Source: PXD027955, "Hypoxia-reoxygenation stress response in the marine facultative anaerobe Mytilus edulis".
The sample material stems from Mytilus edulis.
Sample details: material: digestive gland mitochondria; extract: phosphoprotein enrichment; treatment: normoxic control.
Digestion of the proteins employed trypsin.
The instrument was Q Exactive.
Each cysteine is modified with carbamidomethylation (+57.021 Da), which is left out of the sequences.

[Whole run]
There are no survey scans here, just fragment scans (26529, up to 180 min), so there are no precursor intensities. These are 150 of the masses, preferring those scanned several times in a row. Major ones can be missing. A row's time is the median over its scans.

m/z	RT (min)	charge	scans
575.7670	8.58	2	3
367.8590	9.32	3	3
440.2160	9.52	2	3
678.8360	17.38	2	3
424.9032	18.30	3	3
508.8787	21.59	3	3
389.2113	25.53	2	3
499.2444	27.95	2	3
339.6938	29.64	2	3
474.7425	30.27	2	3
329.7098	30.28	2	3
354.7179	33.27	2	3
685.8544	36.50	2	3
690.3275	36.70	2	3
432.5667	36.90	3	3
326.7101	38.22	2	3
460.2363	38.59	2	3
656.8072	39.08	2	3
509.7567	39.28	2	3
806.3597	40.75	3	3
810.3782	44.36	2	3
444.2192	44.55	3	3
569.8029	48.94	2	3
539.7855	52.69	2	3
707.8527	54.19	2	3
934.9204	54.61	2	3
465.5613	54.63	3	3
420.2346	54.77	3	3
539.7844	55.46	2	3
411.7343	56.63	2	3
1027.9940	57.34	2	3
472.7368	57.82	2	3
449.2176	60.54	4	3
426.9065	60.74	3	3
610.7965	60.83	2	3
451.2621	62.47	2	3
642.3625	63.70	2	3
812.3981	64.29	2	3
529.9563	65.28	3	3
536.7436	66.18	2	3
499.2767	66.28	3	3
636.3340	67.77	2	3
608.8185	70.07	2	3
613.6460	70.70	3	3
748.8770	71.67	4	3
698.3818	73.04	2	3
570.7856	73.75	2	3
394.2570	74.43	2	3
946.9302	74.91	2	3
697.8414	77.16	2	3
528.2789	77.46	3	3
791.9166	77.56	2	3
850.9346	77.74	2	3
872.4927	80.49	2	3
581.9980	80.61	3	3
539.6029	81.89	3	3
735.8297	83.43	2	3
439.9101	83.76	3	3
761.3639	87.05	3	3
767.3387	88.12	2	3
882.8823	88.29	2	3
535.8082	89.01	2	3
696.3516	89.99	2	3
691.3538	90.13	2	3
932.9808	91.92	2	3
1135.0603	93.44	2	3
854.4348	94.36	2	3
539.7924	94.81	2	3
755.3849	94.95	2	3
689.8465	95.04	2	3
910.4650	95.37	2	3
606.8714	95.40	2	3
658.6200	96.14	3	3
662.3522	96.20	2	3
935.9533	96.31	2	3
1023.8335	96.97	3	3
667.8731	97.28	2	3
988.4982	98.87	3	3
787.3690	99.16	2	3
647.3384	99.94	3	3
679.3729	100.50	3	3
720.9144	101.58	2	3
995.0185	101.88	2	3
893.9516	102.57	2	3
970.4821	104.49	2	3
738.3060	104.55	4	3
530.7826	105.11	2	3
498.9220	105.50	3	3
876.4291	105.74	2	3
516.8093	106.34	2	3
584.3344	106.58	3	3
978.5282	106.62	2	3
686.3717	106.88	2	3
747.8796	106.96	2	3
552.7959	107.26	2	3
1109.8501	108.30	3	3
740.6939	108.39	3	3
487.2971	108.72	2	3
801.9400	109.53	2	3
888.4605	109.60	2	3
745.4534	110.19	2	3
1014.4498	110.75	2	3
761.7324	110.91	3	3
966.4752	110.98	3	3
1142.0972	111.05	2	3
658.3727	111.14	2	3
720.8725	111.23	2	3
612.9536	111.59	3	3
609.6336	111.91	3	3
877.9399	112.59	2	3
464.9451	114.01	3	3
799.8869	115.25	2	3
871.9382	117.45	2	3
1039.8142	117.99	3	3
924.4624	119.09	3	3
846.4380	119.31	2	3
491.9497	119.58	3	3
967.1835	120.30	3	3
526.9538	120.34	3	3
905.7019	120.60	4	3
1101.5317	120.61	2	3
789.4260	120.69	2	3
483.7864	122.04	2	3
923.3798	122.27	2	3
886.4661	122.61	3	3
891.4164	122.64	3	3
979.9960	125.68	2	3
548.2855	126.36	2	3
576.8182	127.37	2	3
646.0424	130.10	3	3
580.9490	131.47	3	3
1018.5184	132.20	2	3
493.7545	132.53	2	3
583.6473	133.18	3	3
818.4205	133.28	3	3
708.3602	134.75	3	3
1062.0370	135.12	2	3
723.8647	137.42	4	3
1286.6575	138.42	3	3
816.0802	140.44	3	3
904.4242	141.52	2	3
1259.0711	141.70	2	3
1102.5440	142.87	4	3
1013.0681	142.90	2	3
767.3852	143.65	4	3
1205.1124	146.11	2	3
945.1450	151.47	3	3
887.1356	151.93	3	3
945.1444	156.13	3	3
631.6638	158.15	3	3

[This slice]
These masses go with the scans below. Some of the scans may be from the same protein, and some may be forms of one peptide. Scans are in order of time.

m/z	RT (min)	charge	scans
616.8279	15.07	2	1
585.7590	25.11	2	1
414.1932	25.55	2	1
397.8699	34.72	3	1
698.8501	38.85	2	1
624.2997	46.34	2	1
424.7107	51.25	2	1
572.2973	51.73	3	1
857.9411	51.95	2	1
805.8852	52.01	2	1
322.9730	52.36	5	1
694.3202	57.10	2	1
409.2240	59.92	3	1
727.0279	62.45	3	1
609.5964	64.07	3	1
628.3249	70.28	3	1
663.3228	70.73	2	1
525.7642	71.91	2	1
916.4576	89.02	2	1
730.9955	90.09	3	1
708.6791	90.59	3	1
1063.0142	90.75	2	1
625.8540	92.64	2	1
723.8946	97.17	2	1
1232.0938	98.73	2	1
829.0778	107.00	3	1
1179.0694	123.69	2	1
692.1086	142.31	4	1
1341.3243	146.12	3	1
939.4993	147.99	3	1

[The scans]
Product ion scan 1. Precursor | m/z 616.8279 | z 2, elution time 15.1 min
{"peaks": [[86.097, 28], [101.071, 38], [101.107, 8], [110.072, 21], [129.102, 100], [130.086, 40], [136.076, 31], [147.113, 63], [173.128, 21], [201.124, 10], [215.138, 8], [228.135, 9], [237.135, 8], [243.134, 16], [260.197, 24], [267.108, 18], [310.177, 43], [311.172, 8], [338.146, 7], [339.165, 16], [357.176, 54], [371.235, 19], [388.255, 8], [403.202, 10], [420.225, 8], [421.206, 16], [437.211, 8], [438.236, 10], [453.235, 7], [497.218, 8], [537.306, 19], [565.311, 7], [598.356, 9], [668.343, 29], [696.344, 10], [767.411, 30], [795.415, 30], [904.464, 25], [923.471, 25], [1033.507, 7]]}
Putative peptide: KAEHVMVQYK (99%)
Source protein: UspA domain-containing protein (MEDL_40570, A0A8S3TEA9)
Annotated peaks:
129.10	y1-H2O+
147.11	y1+
310.18	y2+
130.09	y1-NH3+
101.07	Imm-Q
136.08	Imm-Y
795.42	b7+
767.41	y6+
668.34	y5+
923.47	b8+
904.46	y7+
110.07	Imm-H
537.31	y4+
267.11	internal EH
421.21	y3-NH3+
696.34	b6+
438.24	y3+
228.14	internal VQ
420.23	y3-H2O+
311.17	b3-H2O+
237.14	internal HV
437.21	internal AEHV
101.11	a1+
497.22	internal EHVM
338.15	internal AEH
453.24	b8-H2O++
565.31	b5+
1033.51	y8+

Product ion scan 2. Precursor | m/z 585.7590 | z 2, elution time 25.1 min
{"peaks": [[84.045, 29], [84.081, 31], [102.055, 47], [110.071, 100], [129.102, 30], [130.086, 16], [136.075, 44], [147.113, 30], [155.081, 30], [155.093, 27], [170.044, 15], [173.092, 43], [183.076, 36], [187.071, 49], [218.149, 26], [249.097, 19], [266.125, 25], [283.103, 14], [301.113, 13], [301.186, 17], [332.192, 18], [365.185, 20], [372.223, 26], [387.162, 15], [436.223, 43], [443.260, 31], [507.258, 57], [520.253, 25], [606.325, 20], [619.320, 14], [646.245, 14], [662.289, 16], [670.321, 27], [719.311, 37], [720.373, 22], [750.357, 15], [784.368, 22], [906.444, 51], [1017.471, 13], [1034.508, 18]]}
Putative peptide: EAGENYSAMAK (98%)
Source protein: P2RX4 (MEDL_50704, A0A8S3U425)
Annotated peaks:
507.26	y5+
102.06	a1+
136.08	Imm-Y
173.09	a2+
183.08	b2-H2O+
84.08	Imm-K-NH3
147.11	y1+
129.10	y1-H2O+
84.05	Imm-E-H2O
670.32	y6+
218.15	y2+
784.37	y7+
130.09	y1-NH3+
283.10	internal GEN-H2O
646.25	b6-H2O+
301.11	internal GEN

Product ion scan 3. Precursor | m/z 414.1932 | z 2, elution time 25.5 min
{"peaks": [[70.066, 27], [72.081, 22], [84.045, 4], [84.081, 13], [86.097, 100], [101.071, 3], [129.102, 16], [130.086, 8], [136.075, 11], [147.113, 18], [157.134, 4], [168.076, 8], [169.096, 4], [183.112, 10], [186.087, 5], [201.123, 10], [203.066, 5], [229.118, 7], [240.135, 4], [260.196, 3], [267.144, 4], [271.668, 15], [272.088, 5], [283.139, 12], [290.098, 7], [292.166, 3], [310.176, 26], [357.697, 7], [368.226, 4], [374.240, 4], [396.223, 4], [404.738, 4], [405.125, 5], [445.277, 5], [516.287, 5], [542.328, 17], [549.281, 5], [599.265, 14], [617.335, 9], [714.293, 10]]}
Putative peptide: LDSSDYK (95%)
Source protein: P2RX4 (MEDL_50704, A0A8S3U425)
Annotated peaks:
86.10	Imm-L/I
310.18	y2+
147.11	y1+
129.10	y1-H2O+
599.27	y5+
84.08	Imm-K-NH3
136.08	Imm-Y
714.29	y6+
201.12	a2+
130.09	y1-NH3+
229.12	b2+
290.10	internal DSS
272.09	internal DSS-H2O
405.13	internal DSSD
203.07	internal DS
292.17	y2-H2O+

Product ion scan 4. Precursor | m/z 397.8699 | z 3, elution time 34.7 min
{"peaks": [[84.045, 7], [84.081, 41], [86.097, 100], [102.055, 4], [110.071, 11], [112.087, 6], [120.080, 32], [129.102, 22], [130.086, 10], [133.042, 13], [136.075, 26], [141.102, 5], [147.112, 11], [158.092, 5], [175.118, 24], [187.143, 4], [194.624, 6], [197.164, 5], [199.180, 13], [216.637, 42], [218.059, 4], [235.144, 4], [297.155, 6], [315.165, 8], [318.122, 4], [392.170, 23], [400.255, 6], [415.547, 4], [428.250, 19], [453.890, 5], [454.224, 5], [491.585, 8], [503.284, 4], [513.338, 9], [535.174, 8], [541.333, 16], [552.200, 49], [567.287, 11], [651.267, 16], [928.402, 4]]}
Putative peptide: KADLIVCGCR (99%)
Source protein: UspA domain-containing protein (MEDL_40570, A0A8S3TEA9)
Annotated peaks:
86.10	Imm-L/I
552.20	y4+
84.08	Imm-K-NH3
175.12	y1+
392.17	y3+
428.25	b4+
651.27	y5+
541.33	b5+
133.04	Imm-C(cam)
513.34	a5+
315.17	b3+
535.17	y4-NH3+
400.26	a4+
112.09	Imm-R-NH3
297.16	b3-H2O+
158.09	y1-NH3+
218.06	internal CG
318.12	y2-NH3+

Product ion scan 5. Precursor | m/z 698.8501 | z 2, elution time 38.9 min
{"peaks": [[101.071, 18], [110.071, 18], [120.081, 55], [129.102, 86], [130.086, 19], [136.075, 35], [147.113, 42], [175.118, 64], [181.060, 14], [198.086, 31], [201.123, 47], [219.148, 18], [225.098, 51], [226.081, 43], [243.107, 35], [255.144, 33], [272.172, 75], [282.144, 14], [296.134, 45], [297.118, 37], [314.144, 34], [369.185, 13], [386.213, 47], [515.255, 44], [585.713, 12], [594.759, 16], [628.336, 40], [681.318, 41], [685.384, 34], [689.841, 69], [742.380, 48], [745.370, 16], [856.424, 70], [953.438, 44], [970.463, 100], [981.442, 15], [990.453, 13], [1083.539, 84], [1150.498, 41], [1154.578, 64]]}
Putative peptide: QNALNNNIENPR (99%)
Source protein: Breast carcinoma-amplified sequence 3,Breast carcinoma-amplified sequence 3 homolog (MEDL_20524, A0A8S3RC79)
Annotated peaks:
970.46	y8+
1083.54	y9+
272.17	y2+
856.42	y7+
689.84	prec-H2O++
175.12	y1+
1154.58	y10+
225.10	b2-H2O+
742.38	y6+
386.21	y3+
296.13	b3-H2O+
515.26	y4+
953.44	y8-NH3+
226.08	b2-NH3+
628.34	y5+
297.12	b3-NH3+
243.11	b2+
314.14	b3+
255.14	y2-NH3+
101.07	a1+
369.19	y3-NH3+

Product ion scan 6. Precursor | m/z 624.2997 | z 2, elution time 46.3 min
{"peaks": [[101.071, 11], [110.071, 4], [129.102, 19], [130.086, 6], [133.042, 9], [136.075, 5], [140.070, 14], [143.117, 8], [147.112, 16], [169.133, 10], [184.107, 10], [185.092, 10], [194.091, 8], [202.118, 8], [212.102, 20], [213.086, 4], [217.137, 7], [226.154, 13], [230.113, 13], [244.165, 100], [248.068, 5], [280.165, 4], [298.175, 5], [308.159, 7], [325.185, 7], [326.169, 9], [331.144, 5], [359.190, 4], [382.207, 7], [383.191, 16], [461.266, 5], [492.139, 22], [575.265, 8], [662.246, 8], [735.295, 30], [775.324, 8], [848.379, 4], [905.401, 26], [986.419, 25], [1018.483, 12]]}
Putative peptide: QTIGICSEDPK (99%)
Source protein: P2RX4 (MEDL_50704, A0A8S3U425)
Annotated peaks:
244.17	y2+
735.30	y6+
905.40	y8+
986.42	b9-H2O+
492.14	internal CSED
212.10	b2-H2O+
129.10	y1-H2O+
383.19	b4-NH3+
147.11	y1+
226.15	y2-H2O+
230.11	b2+
1018.48	y9+
101.07	a1+
133.04	Imm-C(cam)
326.17	b3-NH3+
202.12	a2+
575.27	y5+
382.21	b4-H2O+
325.19	b3-H2O+
130.09	y1-NH3+
331.14	internal GIC
248.07	internal CS
213.09	b2-NH3+
848.38	y7+
359.19	y3+

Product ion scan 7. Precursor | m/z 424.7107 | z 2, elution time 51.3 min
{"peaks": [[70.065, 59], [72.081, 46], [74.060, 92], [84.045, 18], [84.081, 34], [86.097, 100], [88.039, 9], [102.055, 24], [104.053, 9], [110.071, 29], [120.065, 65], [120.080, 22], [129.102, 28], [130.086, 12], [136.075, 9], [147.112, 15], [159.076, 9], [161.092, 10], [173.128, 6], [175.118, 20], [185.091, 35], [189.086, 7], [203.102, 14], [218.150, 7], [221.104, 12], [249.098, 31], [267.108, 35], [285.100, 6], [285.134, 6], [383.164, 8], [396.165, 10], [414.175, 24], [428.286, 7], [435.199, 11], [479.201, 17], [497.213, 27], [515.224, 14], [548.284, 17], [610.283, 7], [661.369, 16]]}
Putative peptide: EHFTITT (95%)
Source protein: Haloacid dehalogenase-like hydrolase domain-containing 5 (MEDL_65606, A0A8S3VKH6)
Annotated peaks:
86.10	Imm-L/I
74.06	Imm-T
120.07	y1+
267.11	b2+
249.10	b2-H2O+
110.07	Imm-H
497.21	b4-H2O+
414.18	b3+
102.06	a1+
120.08	Imm-F
84.05	Imm-E-H2O
203.10	y2-H2O+
515.22	b4+
396.17	b3-H2O+
285.13	internal HF

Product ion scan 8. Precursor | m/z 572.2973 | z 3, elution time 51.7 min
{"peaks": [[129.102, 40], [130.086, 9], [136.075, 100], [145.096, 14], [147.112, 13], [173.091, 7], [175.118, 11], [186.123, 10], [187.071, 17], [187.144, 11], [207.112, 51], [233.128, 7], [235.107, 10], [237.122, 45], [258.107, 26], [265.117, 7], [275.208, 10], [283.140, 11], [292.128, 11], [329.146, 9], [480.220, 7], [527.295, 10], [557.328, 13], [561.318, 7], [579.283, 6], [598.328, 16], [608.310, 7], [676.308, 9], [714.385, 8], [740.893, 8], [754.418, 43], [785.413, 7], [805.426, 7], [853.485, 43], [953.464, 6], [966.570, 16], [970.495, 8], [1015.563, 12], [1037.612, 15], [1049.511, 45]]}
Putative peptide: AYGEAGEAIVGVAHDKK (99%)
Source protein: UspA domain-containing protein (MEDL_40570, A0A8S3TEA9)
Annotated peaks:
136.08	Imm-Y
207.11	a2+
853.49	y8+
754.42	y7+
129.10	y1-H2O+
258.11	internal GEA
187.07	internal GE
966.57	y9+
598.33	y5+
1037.61	y10+
147.11	y1+
292.13	b3+
527.30	y4+
235.11	b2+
275.21	y2+
329.15	internal AGEA
130.09	y1-NH3+
740.89	y15++

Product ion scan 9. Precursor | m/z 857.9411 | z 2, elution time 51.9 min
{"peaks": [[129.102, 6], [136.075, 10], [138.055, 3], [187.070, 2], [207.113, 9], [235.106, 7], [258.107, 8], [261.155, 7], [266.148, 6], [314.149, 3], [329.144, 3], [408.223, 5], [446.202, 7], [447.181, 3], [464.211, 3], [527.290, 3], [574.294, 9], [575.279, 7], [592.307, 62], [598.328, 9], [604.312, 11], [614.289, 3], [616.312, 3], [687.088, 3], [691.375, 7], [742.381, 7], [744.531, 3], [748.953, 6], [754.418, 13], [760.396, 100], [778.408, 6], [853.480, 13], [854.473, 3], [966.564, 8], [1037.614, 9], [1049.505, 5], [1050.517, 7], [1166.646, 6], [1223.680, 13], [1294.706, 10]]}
The same neutral mass as scan 8, in a different charge state and at about the same time. Shared peaks include scan 8's b2+, y4+, y5+, y7+, y8+, y9+ and y10+.
Putative peptide: AYGEAGEAIVGVAHDKK (99%)
Source protein: UspA domain-containing protein (MEDL_40570, A0A8S3TEA9)
Annotated peaks:
853.48	y8+
754.42	y7+
1223.68	y12+
136.08	Imm-Y
1294.71	y13+
1037.61	y10+
207.11	a2+
598.33	y5+
966.56	y9+
258.11	internal GEA
235.11	b2+
129.10	y1-H2O+
1166.65	y11+
329.14	internal AGEA
527.29	y4+

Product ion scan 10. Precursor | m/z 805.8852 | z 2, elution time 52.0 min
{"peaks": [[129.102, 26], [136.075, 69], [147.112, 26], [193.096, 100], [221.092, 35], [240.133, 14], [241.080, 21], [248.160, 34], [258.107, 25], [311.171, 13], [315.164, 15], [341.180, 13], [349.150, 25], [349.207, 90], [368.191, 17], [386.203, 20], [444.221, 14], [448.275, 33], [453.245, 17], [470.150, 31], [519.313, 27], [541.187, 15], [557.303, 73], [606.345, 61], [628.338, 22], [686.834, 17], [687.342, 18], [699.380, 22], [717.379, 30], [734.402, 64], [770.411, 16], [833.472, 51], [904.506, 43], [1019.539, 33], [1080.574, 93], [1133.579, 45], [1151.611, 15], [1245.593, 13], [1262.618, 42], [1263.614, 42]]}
Putative peptide: GYQENDAVQSAVTTK (99%)
Source protein: P2RX4 (MEDL_50704, A0A8S3U425)
Annotated peaks:
193.10	a2+
349.21	y3+
136.08	Imm-Y
734.40	y7+
606.35	y6+
833.47	y8+
1133.58	y11+
904.51	y9+
1263.61	y12+ isotope
1262.62	y12+
221.09	b2+
248.16	y2+
1019.54	y10+
448.28	y4+
717.38	y7-NH3+
519.31	y5+
147.11	y1+
129.10	y1-H2O+
349.15	b3+
258.11	internal QE
386.20	internal AVQS
687.34	y13-H2O++ isotope
686.83	y13-H2O++
315.16	internal VQS
1245.59	y12-NH3+

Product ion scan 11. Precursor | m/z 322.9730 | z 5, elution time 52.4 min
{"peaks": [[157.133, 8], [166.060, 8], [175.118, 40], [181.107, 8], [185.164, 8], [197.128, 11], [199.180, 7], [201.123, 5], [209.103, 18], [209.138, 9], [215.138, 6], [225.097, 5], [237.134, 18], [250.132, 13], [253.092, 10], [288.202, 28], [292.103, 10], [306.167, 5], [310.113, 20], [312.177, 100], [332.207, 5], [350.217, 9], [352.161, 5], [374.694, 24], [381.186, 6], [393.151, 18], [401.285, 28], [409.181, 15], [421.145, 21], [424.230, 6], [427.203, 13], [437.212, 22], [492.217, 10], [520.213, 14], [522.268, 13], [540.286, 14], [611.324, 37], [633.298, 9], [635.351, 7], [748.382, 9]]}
Putative peptide: EGDHVLLVHAIDHR (99%)
Source protein: UspA domain-containing protein (MEDL_40570, A0A8S3TEA9)
Annotated peaks:
312.18	y2+
175.12	y1+
611.32	y5+
374.69	y6++
437.21	internal HAID
421.15	b4-H2O+
310.11	internal GDH
237.13	internal HV
209.10	internal HA
409.18	internal GDHV
540.29	y4+
520.21	b5-H2O+
250.13	y6+++
427.20	y3+
253.09	internal DH
748.38	y6+
350.22	internal HVL
633.30	b6-H2O+
209.14	internal HV-CO
181.11	internal HA-CO
424.23	y7++
352.16	internal DHV
225.10	internal DH-CO
306.17	y5++

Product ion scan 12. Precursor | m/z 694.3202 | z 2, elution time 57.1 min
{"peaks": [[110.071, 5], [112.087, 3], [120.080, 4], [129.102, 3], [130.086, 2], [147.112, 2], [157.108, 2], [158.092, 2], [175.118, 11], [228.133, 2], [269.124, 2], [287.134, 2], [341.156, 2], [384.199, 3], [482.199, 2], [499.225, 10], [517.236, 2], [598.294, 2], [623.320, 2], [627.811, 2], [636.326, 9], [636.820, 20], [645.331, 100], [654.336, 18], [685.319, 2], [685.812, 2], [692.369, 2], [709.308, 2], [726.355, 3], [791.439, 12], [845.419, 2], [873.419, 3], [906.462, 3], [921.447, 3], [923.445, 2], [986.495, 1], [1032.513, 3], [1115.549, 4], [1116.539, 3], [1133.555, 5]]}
Putative peptide: RT[Phospho]GSDVQFIER (50%); RTGS[Phospho]DVQFIER (45%)
Positional isomers that this scan does not fully resolve.
Source protein: UTP--glucose-1-phosphate uridylyltransferase (MEDL_63916, A0A8S3VF90)
Annotated peaks, assuming the first:
645.33	prec-H3PO4++
791.44	y6+
175.12	y1+
499.23	b5-H3PO4+
1133.56	y10-H3PO4+
1115.55	b10-H3PO4+
120.08	Imm-F
384.20	b4-H3PO4+
873.42	b8-H3PO4+
726.36	b7-H3PO4+
112.09	Imm-R-NH3
906.46	y7+
1032.51	y9-H2O+
157.11	y1-H2O+
685.81	prec-NH3++
228.13	internal VQ
287.13	y2-NH3+
685.32	prec-H2O++
692.37	y5+
158.09	y1-NH3+
598.29	b6-H3PO4+
986.50	b9-H3PO4+

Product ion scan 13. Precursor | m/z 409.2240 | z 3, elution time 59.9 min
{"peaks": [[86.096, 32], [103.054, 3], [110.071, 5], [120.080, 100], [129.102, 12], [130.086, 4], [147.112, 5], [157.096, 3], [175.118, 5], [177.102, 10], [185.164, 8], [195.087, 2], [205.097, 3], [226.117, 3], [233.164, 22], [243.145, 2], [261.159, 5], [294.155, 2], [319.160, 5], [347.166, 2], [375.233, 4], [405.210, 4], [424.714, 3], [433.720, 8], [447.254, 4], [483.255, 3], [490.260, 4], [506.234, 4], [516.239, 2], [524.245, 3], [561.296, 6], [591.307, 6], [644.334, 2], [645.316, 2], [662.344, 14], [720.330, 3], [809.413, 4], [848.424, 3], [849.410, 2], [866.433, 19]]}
Putative peptide: FLVGFTNKGDK (99%)
Source protein: Translocon-associated protein subunit alpha (MEDL_60177, A0A8S3V1R7)
Annotated peaks:
120.08	Imm-F
86.10	Imm-L/I
233.16	a2+
866.43	y8+
662.34	y6+
129.10	y1-H2O+
177.10	internal GF-CO
433.72	y8++
561.30	y5+
319.16	y3+
261.16	b2+
147.11	y1+
130.09	y1-NH3+
809.41	y7+
405.21	y7++
447.25	y4+
483.26	y9++
157.10	internal VG
424.71	y8-H2O++
205.10	internal GF
848.42	y8-H2O+
849.41	y8-NH3+
243.15	b2-H2O+
645.32	y6-NH3+
644.33	y6-H2O+

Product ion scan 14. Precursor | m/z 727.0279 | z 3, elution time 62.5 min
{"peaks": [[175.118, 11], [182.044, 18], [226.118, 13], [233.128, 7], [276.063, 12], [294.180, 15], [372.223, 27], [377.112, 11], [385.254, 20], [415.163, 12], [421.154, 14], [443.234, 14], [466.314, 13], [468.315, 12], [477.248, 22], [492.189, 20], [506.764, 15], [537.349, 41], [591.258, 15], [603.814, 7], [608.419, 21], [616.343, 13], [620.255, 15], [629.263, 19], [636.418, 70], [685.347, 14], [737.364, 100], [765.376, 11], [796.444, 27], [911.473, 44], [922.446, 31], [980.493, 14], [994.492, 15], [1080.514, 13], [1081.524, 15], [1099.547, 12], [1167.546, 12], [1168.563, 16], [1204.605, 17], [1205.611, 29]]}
Putative peptide: RPLVAVCDTSSAGQPYCAVK (99%)
Source protein: Breast carcinoma-amplified sequence 3,Breast carcinoma-amplified sequence 3 homolog (MEDL_20524, A0A8S3RC79)
Annotated peaks:
737.36	y6+
636.42	b6+
911.47	b8+
537.35	b5+
922.45	y8+
796.44	b7+
477.25	y4+
608.42	a6+
492.19	internal PYCA
1168.56	b11-H2O+
506.76	b9++
1081.52	y10+ isotope
591.26	internal PYCAV
421.15	internal PYC
466.31	b4+
1080.51	y10+
226.12	internal QP
276.06	internal CD
1167.55	y11+
1099.55	b10+
175.12	b3-H2O++
377.11	internal CDT

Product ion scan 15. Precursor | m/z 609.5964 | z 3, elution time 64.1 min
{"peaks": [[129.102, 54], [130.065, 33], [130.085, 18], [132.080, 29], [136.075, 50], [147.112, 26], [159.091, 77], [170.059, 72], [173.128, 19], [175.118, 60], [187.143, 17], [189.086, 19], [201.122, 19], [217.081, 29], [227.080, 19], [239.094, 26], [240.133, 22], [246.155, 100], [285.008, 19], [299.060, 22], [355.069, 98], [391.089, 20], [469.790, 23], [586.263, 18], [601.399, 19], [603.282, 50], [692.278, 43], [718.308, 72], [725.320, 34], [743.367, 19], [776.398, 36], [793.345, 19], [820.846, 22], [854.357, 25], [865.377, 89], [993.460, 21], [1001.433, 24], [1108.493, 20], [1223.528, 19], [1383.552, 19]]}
Putative peptide: WGTVCDDKFDQNDAR (99%)
Source protein: DMBT1 (MEDL_49810, A0A8S3U441)
Annotated peaks:
246.16	y2+
865.38	y7+
159.09	Imm-W
718.31	y6+
175.12	y1+
603.28	y5+
692.28	y11++
820.85	y14++
993.46	y8+
1108.49	y9+
391.09	internal CDD
173.13	internal TV-CO
1383.55	y11+
1223.53	y10+
201.12	internal TV
586.26	y5-NH3+

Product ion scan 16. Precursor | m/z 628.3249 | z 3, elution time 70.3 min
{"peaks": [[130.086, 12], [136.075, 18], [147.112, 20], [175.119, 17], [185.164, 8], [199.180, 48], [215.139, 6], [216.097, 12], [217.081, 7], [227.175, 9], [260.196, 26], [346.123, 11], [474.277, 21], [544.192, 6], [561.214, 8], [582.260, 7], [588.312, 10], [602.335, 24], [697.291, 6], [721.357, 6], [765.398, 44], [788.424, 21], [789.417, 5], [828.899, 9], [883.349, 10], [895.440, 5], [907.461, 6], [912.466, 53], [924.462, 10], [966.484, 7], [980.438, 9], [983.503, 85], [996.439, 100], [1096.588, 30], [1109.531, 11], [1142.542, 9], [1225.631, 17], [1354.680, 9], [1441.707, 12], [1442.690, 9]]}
Putative peptide: LITNSEEIAFYQGNKR (99%)
Source protein: ABCD3 (MEDL_44810, A0A8S3TEX9)
Annotated peaks:
983.50	y8+
912.47	y7+
199.18	a2+
765.40	y6+
1096.59	y9+
602.34	y5+
474.28	y4+
136.08	Imm-Y
1225.63	y10+
175.12	y1+
216.10	internal TN
1441.71	y12+
346.12	internal SEE
1354.68	y11+
227.18	b2+
828.90	y14++
217.08	internal SE
966.48	y8-NH3+
215.14	internal IT
721.36	y12++
895.44	y7-NH3+

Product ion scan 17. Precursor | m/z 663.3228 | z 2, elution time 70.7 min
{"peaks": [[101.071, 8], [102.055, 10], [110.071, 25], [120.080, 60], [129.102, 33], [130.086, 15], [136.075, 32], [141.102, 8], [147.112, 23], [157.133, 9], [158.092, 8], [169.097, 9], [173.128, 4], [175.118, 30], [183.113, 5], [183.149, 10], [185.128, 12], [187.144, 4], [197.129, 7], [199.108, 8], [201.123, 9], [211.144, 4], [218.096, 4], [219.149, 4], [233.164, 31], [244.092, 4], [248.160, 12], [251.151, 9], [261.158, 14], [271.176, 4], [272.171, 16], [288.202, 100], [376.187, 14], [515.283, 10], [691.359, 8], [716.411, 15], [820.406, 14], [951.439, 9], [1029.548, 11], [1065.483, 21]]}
Putative peptide: IFNMENETVTK (99%)
Source protein: Uncharacterized protein (MEDL_52527, A0A8S3U2N4)
Annotated peaks:
120.08	Imm-F
129.10	y1-H2O+
233.16	a2+
147.11	y1+
1065.48	y9+
130.09	y1-NH3+
820.41	y7+
261.16	b2+
248.16	y2+
102.06	Imm-E
951.44	y8+
691.36	y6+

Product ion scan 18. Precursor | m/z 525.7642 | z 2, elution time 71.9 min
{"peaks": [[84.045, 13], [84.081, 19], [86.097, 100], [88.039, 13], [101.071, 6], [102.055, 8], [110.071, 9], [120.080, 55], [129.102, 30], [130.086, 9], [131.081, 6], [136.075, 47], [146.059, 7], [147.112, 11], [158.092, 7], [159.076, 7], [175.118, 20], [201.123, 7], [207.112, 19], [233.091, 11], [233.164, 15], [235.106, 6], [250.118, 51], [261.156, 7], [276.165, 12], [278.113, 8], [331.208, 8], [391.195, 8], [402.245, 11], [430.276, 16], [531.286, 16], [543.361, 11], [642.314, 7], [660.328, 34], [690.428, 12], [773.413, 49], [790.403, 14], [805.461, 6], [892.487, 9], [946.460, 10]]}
Putative peptide: NYLEELNR (99%)
Source protein: RUN and FYVE domain-containing protein 2,Protein RUFY3,RUN and FYVE domain-containing protein 1 (MEDL_25204, A0A8S3RRM0)
Annotated peaks:
86.10	Imm-L/I
250.12	a2+
773.41	y6+
136.08	Imm-Y
660.33	y5+
175.12	y1+
531.29	y4+
84.05	Imm-E-H2O
402.25	y3+
278.11	b2+
102.06	Imm-E
391.20	b3+
642.31	y5-H2O+
158.09	y1-NH3+
Probably co-isolated: ASSDFIVGVR, charge 2, m/z 525.78; its peaks: b2+ 159.08, y3+ 331.21, y4+ 430.28, y5+ 543.36, y6+ 690.43, y8+ 892.49

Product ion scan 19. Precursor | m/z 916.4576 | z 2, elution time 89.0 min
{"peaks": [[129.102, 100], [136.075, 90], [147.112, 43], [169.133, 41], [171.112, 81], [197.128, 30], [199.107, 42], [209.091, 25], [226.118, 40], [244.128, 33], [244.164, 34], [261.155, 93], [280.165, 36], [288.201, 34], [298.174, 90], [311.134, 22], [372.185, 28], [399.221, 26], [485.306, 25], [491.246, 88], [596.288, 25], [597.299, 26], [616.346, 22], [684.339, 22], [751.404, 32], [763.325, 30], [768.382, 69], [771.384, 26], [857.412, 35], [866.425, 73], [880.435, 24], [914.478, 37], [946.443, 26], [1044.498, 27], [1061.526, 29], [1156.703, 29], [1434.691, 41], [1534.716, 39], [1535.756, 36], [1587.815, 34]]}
Putative peptide: TPVTEDKFYFLTENK (99%)
Source protein: Electron transfer flavoprotein-ubiquinone oxidoreductase (MEDL_55155, A0A8S3UL54)
Annotated peaks:
129.10	y1-H2O+
261.16	y2+
298.17	b3+
136.08	Imm-Y
491.25	y4+
171.11	a2+
147.11	y1+
199.11	b2+
169.13	internal PV-CO
280.17	b3-H2O+
857.41	y14-NH3++
244.13	y2-NH3+
751.40	y6+
197.13	internal PV
1061.53	y8+
372.19	y3-H2O+
1044.50	y8-NH3+
399.22	b4+
771.38	b7+

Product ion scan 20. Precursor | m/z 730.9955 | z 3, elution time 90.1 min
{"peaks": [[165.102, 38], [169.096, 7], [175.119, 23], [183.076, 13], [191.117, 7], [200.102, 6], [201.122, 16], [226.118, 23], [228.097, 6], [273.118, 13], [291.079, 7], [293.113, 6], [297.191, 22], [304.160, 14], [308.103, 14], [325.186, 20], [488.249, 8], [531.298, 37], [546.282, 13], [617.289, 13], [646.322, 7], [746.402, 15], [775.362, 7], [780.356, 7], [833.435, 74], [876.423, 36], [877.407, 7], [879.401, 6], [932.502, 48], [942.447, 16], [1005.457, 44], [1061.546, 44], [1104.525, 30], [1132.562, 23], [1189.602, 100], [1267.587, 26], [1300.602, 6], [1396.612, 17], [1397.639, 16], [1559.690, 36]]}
Putative peptide: FCPAGVYEYVETEDGNGKR (99%)
Source protein: Electron transfer flavoprotein-ubiquinone oxidoreductase (MEDL_55155, A0A8S3UL54)
Annotated peaks:
1005.46	y9+
531.30	y5+
876.42	y8+
1559.69	y13+
1104.53	y10+
1267.59	y11+
226.12	internal PAG
175.12	y1+
325.19	internal PAGV
1396.61	y12+
942.45	y17++
308.10	b2+
617.29	internal PAGVYE
488.25	internal PAGVY
646.32	y6+
775.36	y7+
780.36	y13++

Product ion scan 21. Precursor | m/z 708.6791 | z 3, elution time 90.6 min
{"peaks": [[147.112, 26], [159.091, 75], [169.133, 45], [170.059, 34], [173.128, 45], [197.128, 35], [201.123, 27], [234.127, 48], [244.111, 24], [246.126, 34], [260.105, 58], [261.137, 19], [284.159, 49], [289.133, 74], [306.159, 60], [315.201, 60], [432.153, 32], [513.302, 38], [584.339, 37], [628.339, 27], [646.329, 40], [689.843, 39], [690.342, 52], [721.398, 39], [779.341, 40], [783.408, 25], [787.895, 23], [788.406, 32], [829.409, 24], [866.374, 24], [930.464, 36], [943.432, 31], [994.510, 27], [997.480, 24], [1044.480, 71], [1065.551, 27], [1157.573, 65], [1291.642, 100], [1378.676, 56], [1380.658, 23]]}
Putative peptide: WFDTPVSPEACIHAPTPAK (99%)
Source protein: Haloacid dehalogenase-like hydrolase domain-containing 5 (MEDL_65606, A0A8S3VKH6)
Annotated peaks:
1291.64	y12+
159.09	Imm-W
306.16	a2+
315.20	y3+
1378.68	y13+
690.34	y13++ isotope
284.16	y6-NH3++
169.13	internal PV-CO
646.33	y12++
689.84	y13++
721.40	y7+
513.30	y5+
584.34	y6+
197.13	internal PV
201.12	y2-NH3+
994.51	y9+
1065.55	y10+
147.11	y1+
787.90	y15++

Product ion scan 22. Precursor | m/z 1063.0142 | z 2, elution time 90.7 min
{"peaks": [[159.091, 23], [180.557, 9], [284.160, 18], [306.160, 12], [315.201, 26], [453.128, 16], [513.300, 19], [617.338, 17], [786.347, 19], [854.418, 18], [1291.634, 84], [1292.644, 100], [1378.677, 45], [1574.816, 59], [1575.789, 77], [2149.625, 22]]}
Putative peptide: WFDTPVSPEACIHAPTPAK at M+1 (90%)
Source protein: Haloacid dehalogenase-like hydrolase domain-containing 5 (MEDL_65606, A0A8S3VKH6)
Annotated peaks:
1292.64	y12+ isotope
1291.63	y12+
1574.82	y15+
1378.68	y13+
315.20	y3+
159.09	Imm-W
513.30	y5+
284.16	internal PVS
306.16	a2+

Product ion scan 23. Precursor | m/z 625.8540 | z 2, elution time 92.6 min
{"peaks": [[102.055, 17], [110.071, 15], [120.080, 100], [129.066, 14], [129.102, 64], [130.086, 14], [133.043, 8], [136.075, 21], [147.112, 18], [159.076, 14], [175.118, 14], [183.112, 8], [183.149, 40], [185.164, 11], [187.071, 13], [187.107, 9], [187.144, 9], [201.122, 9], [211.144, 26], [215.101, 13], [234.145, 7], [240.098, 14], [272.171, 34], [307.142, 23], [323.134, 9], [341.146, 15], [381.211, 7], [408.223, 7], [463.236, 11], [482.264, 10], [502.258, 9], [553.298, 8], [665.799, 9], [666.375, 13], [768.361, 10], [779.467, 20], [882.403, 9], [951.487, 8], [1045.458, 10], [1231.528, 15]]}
Putative peptide: EQTIILATFSK (99%)
Source protein: ABCD3 (MEDL_44810, A0A8S3TEX9)
Annotated peaks:
120.08	Imm-F
129.10	y1-H2O+
779.47	y7+
147.11	y1+
102.06	a1+
341.15	b3-H2O+
240.10	b2-H2O+
130.09	y1-NH3+
666.38	y6+
482.26	y4+
553.30	y5+
234.15	y2+
381.21	y3+

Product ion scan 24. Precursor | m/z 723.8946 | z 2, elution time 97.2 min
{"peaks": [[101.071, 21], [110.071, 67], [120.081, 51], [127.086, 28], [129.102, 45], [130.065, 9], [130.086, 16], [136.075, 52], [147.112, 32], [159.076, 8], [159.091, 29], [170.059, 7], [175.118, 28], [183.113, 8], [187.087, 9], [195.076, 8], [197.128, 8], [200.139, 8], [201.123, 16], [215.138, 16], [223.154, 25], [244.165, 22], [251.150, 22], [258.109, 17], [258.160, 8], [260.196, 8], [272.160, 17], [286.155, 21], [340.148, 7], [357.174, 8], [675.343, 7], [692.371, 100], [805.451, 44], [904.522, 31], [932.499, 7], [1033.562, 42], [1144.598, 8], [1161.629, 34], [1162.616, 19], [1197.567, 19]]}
Putative peptide: VWQEVLPGSIYR (90%)
Source protein: ZW10 (MEDL_68820, A0A8S3VM84)
Annotated peaks:
692.37	y6+
136.08	Imm-Y
805.45	y7+
1033.56	y9+
1161.63	y10+
904.52	y8+
159.09	Imm-W
175.12	y1+
101.07	Imm-Q
286.16	b2+
258.11	internal QE
201.12	internal SI
357.17	internal QEV
258.16	a2+
1144.60	y10-NH3+
183.11	internal SI-H2O
675.34	y6-NH3+

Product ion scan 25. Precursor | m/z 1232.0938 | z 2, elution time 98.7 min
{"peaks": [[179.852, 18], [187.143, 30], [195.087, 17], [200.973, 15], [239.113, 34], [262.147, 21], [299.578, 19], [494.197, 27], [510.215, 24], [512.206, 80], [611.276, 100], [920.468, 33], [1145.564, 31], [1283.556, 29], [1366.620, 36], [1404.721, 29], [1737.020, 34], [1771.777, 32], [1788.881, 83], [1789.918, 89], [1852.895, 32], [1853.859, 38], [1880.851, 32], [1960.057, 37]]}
Putative peptide: THGTDVPLVLM[Oxidation]NSFNTDEDTLK (60%); something else (40%)
Source protein: UTP--glucose-1-phosphate uridylyltransferase (MEDL_63916, A0A8S3VF90), if the peptide is right
Annotated peaks:
611.28	b6+
1788.88	y16-CH4SO+
512.21	b5+
239.11	b2+
920.47	b9+
1852.90	y16+
1283.56	y11+
494.20	b5-H2O+

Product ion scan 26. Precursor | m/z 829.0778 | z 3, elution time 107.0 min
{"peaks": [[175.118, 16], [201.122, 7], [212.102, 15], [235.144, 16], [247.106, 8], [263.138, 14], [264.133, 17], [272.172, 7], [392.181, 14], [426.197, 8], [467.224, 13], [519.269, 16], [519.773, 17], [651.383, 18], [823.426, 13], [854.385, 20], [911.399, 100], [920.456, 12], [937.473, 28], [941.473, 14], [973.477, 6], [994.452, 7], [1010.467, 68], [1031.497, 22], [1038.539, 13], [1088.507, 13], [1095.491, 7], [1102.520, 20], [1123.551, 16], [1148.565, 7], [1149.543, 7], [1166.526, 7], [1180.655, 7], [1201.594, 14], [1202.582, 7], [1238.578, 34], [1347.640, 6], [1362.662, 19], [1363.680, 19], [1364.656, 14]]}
Putative peptide: KLYFVGDNPNVDIVGCNLYER (99%)
Source protein: Haloacid dehalogenase-like hydrolase domain-containing 5 (MEDL_65606, A0A8S3VKH6)
Annotated peaks:
911.40	y7+
1010.47	y8+
1238.58	y10+
937.47	b8+
854.39	y6+
1362.66	b12+
651.38	b5+
1123.55	y9+
175.12	y1+
212.10	internal NP
823.43	b7+
467.22	y3+
426.20	internal PNVD
1148.57	b10+

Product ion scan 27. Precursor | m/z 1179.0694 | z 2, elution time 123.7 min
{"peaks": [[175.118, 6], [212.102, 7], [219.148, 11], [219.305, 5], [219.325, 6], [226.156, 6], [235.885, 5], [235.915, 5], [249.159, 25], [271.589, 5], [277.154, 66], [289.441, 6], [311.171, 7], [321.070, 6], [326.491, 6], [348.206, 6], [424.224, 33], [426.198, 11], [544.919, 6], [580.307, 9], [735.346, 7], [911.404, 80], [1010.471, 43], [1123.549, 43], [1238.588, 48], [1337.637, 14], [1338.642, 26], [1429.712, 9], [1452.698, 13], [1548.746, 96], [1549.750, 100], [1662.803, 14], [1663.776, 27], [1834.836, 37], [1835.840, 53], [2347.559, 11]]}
Compared with scan 26, this peptide measures about 128.09 Da lighter. Recurring here: scan 26's y1+, y7+, y8+, y9+ and y10+.
Putative peptide: LYFVGDNPNVDIVGCNLYER (99%)
Source protein: Haloacid dehalogenase-like hydrolase domain-containing 5 (MEDL_65606, A0A8S3VKH6)
Annotated peaks:
1549.75	y13+ isotope
1548.75	y13+
911.40	y7+
277.15	b2+
1835.84	y16+ isotope
1238.59	y10+
1123.55	y9+
1010.47	y8+
1834.84	y16+
424.22	b3+
1663.78	b15+
249.16	a2+
1662.80	y14+
1337.64	y11+
426.20	internal PNVD
580.31	b5+
1429.71	b13-NH3+
311.17	internal PNV
212.10	internal NP
175.12	y1+

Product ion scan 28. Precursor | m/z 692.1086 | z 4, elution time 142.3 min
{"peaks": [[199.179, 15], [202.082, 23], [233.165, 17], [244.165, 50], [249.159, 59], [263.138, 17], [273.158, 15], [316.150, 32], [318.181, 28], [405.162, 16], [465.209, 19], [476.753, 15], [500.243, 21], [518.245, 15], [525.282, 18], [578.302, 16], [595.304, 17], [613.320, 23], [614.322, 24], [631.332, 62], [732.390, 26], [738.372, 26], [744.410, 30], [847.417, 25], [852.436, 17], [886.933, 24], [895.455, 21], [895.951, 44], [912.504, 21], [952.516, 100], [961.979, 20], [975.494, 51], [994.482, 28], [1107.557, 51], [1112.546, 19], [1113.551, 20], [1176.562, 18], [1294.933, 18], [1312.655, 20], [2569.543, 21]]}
Putative peptide: TTSDLLIVMSNLYSLHTGALQM[Oxidation]NPK at M+2 (70%); TTSDLLIVMSN[Deamidated]LYSLHTGALQM[Oxidation]NPK at M+1 (20%)
The 1 Da shift has two readings: isotope or deamidation.
Source protein: UTP--glucose-1-phosphate uridylyltransferase (MEDL_63916, A0A8S3VF90)
Annotated peaks, assuming the first:
631.33	b6+
975.49	y9+
244.17	y2+
895.95	y16++ isotope
316.15	internal SDL
744.41	b7+
738.37	y13++
886.93	y16-NH3++
613.32	y11++
500.24	b5-H2O+
895.46	y16++
1113.55	y10+ isotope
1312.66	y12+
1112.55	y10+
405.16	b4+
518.25	b5+

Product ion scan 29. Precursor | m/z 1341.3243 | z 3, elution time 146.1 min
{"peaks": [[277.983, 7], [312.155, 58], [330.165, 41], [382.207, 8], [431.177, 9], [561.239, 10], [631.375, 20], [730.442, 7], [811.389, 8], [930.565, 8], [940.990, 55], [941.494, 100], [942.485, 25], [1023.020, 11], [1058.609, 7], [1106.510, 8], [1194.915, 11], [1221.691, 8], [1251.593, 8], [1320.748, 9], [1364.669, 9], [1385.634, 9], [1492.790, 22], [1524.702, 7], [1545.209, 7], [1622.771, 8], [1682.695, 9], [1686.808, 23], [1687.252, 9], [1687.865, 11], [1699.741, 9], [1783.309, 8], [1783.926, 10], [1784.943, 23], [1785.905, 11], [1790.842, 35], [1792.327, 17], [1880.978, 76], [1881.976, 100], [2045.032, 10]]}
Putative peptide: ESLLPIGNSFTSDNTESWYPPGHGDVYQSLVNSGLLK (90%)
Source protein: UTP--glucose-1-phosphate uridylyltransferase (MEDL_63916, A0A8S3VF90)
Annotated peaks:
1881.98	y18+ isotope
941.49	y18++ isotope
1880.98	y18+
312.16	b3-H2O+
940.99	y18++
330.17	b3+
1492.79	y14+
631.38	y6+
561.24	internal PPGHGD
1783.93	y17+
1320.75	y12+
382.21	internal PIGN
1221.69	y11+
930.57	y9+
730.44	y7+
1058.61	y10+

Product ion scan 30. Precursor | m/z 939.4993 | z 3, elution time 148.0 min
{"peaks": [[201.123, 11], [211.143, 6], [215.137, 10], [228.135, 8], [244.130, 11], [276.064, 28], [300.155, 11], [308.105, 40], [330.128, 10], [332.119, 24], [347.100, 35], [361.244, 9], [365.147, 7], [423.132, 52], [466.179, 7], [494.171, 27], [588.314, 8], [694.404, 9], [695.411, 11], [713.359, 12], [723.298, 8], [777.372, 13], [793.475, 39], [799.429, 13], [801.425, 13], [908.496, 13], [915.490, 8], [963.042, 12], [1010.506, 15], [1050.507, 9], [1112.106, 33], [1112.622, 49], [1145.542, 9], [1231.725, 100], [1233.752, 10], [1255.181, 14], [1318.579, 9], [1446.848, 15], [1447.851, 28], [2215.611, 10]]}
Putative peptide: FCDAVGELYSNLSKPLLDVGLYTIK at M+1 (90%)
Source protein: ABCD3 (MEDL_44810, A0A8S3TEX9)
Annotated peaks:
1231.73	y11+
423.13	b3+
308.11	b2+
793.48	y7+
347.10	internal CDA
1112.11	y20++
276.06	internal CD
1447.85	y13+ isotope
494.17	b4+
1446.85	y13+
908.50	y8+
201.12	internal LS
695.41	y6+ isotope
300.16	internal GEL
215.14	internal TI
361.24	y3+
694.40	y6+
365.15	internal YSN
211.14	internal PL

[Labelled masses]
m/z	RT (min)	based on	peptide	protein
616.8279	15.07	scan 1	KAEHVMVQYK	UspA domain-containing protein (A0A8S3TEA9)
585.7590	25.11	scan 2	EAGENYSAMAK	P2RX4 (A0A8S3U425)
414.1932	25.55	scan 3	LDSSDYK	P2RX4 (A0A8S3U425)
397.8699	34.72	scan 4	KADLIVCGCR	UspA domain-containing protein (A0A8S3TEA9)
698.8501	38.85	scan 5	QNALNNNIENPR	Breast carcinoma-amplified sequence 3,Breast carcinoma-amplified sequence 3 homolog (A0A8S3RC79)
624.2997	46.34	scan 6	QTIGICSEDPK	P2RX4 (A0A8S3U425)
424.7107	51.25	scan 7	EHFTITT	Haloacid dehalogenase-like hydrolase domain-containing 5 (A0A8S3VKH6)
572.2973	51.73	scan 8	AYGEAGEAIVGVAHDKK	UspA domain-containing protein (A0A8S3TEA9)
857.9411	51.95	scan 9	AYGEAGEAIVGVAHDKK	UspA domain-containing protein (A0A8S3TEA9)
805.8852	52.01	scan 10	GYQENDAVQSAVTTK	P2RX4 (A0A8S3U425)
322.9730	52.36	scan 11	EGDHVLLVHAIDHR	UspA domain-containing protein (A0A8S3TEA9)
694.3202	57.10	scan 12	RT[Phospho]GSDVQFIER (site uncertain)	UTP--glucose-1-phosphate uridylyltransferase (A0A8S3VF90)
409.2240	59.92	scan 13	FLVGFTNKGDK	Translocon-associated protein subunit alpha (A0A8S3V1R7)
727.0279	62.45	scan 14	RPLVAVCDTSSAGQPYCAVK	Breast carcinoma-amplified sequence 3,Breast carcinoma-amplified sequence 3 homolog (A0A8S3RC79)
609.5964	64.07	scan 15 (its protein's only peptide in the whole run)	WGTVCDDKFDQNDAR	DMBT1 (A0A8S3U441) (rests on one peptide)
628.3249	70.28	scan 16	LITNSEEIAFYQGNKR	ABCD3 (A0A8S3TEX9)
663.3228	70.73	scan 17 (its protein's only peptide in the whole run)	IFNMENETVTK	Uncharacterized protein (A0A8S3U2N4) (rests on one peptide)
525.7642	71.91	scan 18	NYLEELNR	RUN and FYVE domain-containing protein 2,Protein RUFY3,RUN and FYVE domain-containing protein 1 (A0A8S3RRM0)
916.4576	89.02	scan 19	TPVTEDKFYFLTENK	Electron transfer flavoprotein-ubiquinone oxidoreductase (A0A8S3UL54)
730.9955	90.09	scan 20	FCPAGVYEYVETEDGNGKR	Electron transfer flavoprotein-ubiquinone oxidoreductase (A0A8S3UL54)
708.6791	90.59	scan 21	WFDTPVSPEACIHAPTPAK	Haloacid dehalogenase-like hydrolase domain-containing 5 (A0A8S3VKH6)
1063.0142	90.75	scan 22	WFDTPVSPEACIHAPTPAK at M+1	Haloacid dehalogenase-like hydrolase domain-containing 5 (A0A8S3VKH6)
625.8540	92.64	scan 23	EQTIILATFSK	ABCD3 (A0A8S3TEX9)
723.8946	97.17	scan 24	VWQEVLPGSIYR	ZW10 (A0A8S3VM84)
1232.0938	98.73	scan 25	THGTDVPLVLM[Oxidation]NSFNTDEDTLK (uncertain)	UTP--glucose-1-phosphate uridylyltransferase (A0A8S3VF90), if the peptide is right
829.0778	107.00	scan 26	KLYFVGDNPNVDIVGCNLYER	Haloacid dehalogenase-like hydrolase domain-containing 5 (A0A8S3VKH6)
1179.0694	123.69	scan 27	LYFVGDNPNVDIVGCNLYER	Haloacid dehalogenase-like hydrolase domain-containing 5 (A0A8S3VKH6)
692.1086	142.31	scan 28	TTSDLLIVMSNLYSLHTGALQM[Oxidation]NPK at M+2 (uncertain)	UTP--glucose-1-phosphate uridylyltransferase (A0A8S3VF90)
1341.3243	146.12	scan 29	ESLLPIGNSFTSDNTESWYPPGHGDVYQSLVNSGLLK	UTP--glucose-1-phosphate uridylyltransferase (A0A8S3VF90)
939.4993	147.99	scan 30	FCDAVGELYSNLSKPLLDVGLYTIK at M+1	ABCD3 (A0A8S3TEX9)

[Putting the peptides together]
- Scans 1, 4, 8, 9 and 11: 4 peptides of UspA domain-containing protein (MEDL_40570, A0A8S3TEA9). These scans cover residues 36-49, 77-86 and 101-126 of its 157 residues.
- Scans 2, 3, 6 and 10: 4 peptides of P2RX4 (MEDL_50704, A0A8S3U425). These scans cover residues 53-67, 114-124, 245-255 and 286-292 of its 408 residues.
- Scans 5 and 14: 2 peptides of Breast carcinoma-amplified sequence 3,Breast carcinoma-amplified sequence 3 homolog (MEDL_20524, A0A8S3RC79). These scans cover residues 139-158 and 490-501 of its 1376 residues.
- Scans 7, 21, 22, 26 and 27: 4 peptides of Haloacid dehalogenase-like hydrolase domain-containing 5 (MEDL_65606, A0A8S3VKH6). These scans cover residues 97-115, 302-322 and 423-429 of its 429 residues.
- Scans 12, 28 and 29: 3 peptides of UTP--glucose-1-phosphate uridylyltransferase (MEDL_63916, A0A8S3VF90). These scans cover residues 21-31, 145-181 and 339-363 of its 450 residues. Scan 25 may belong here too.
- Scans 16, 23 and 30: 3 peptides of ABCD3 (MEDL_44810, A0A8S3TEX9). These scans cover residues 239-263 and 315-341 of its 533 residues.
- Scans 19 and 20: 2 peptides of Electron transfer flavoprotein-ubiquinone oxidoreductase (MEDL_55155, A0A8S3UL54). These scans cover residues 127-141 and 566-584 of its 623 residues.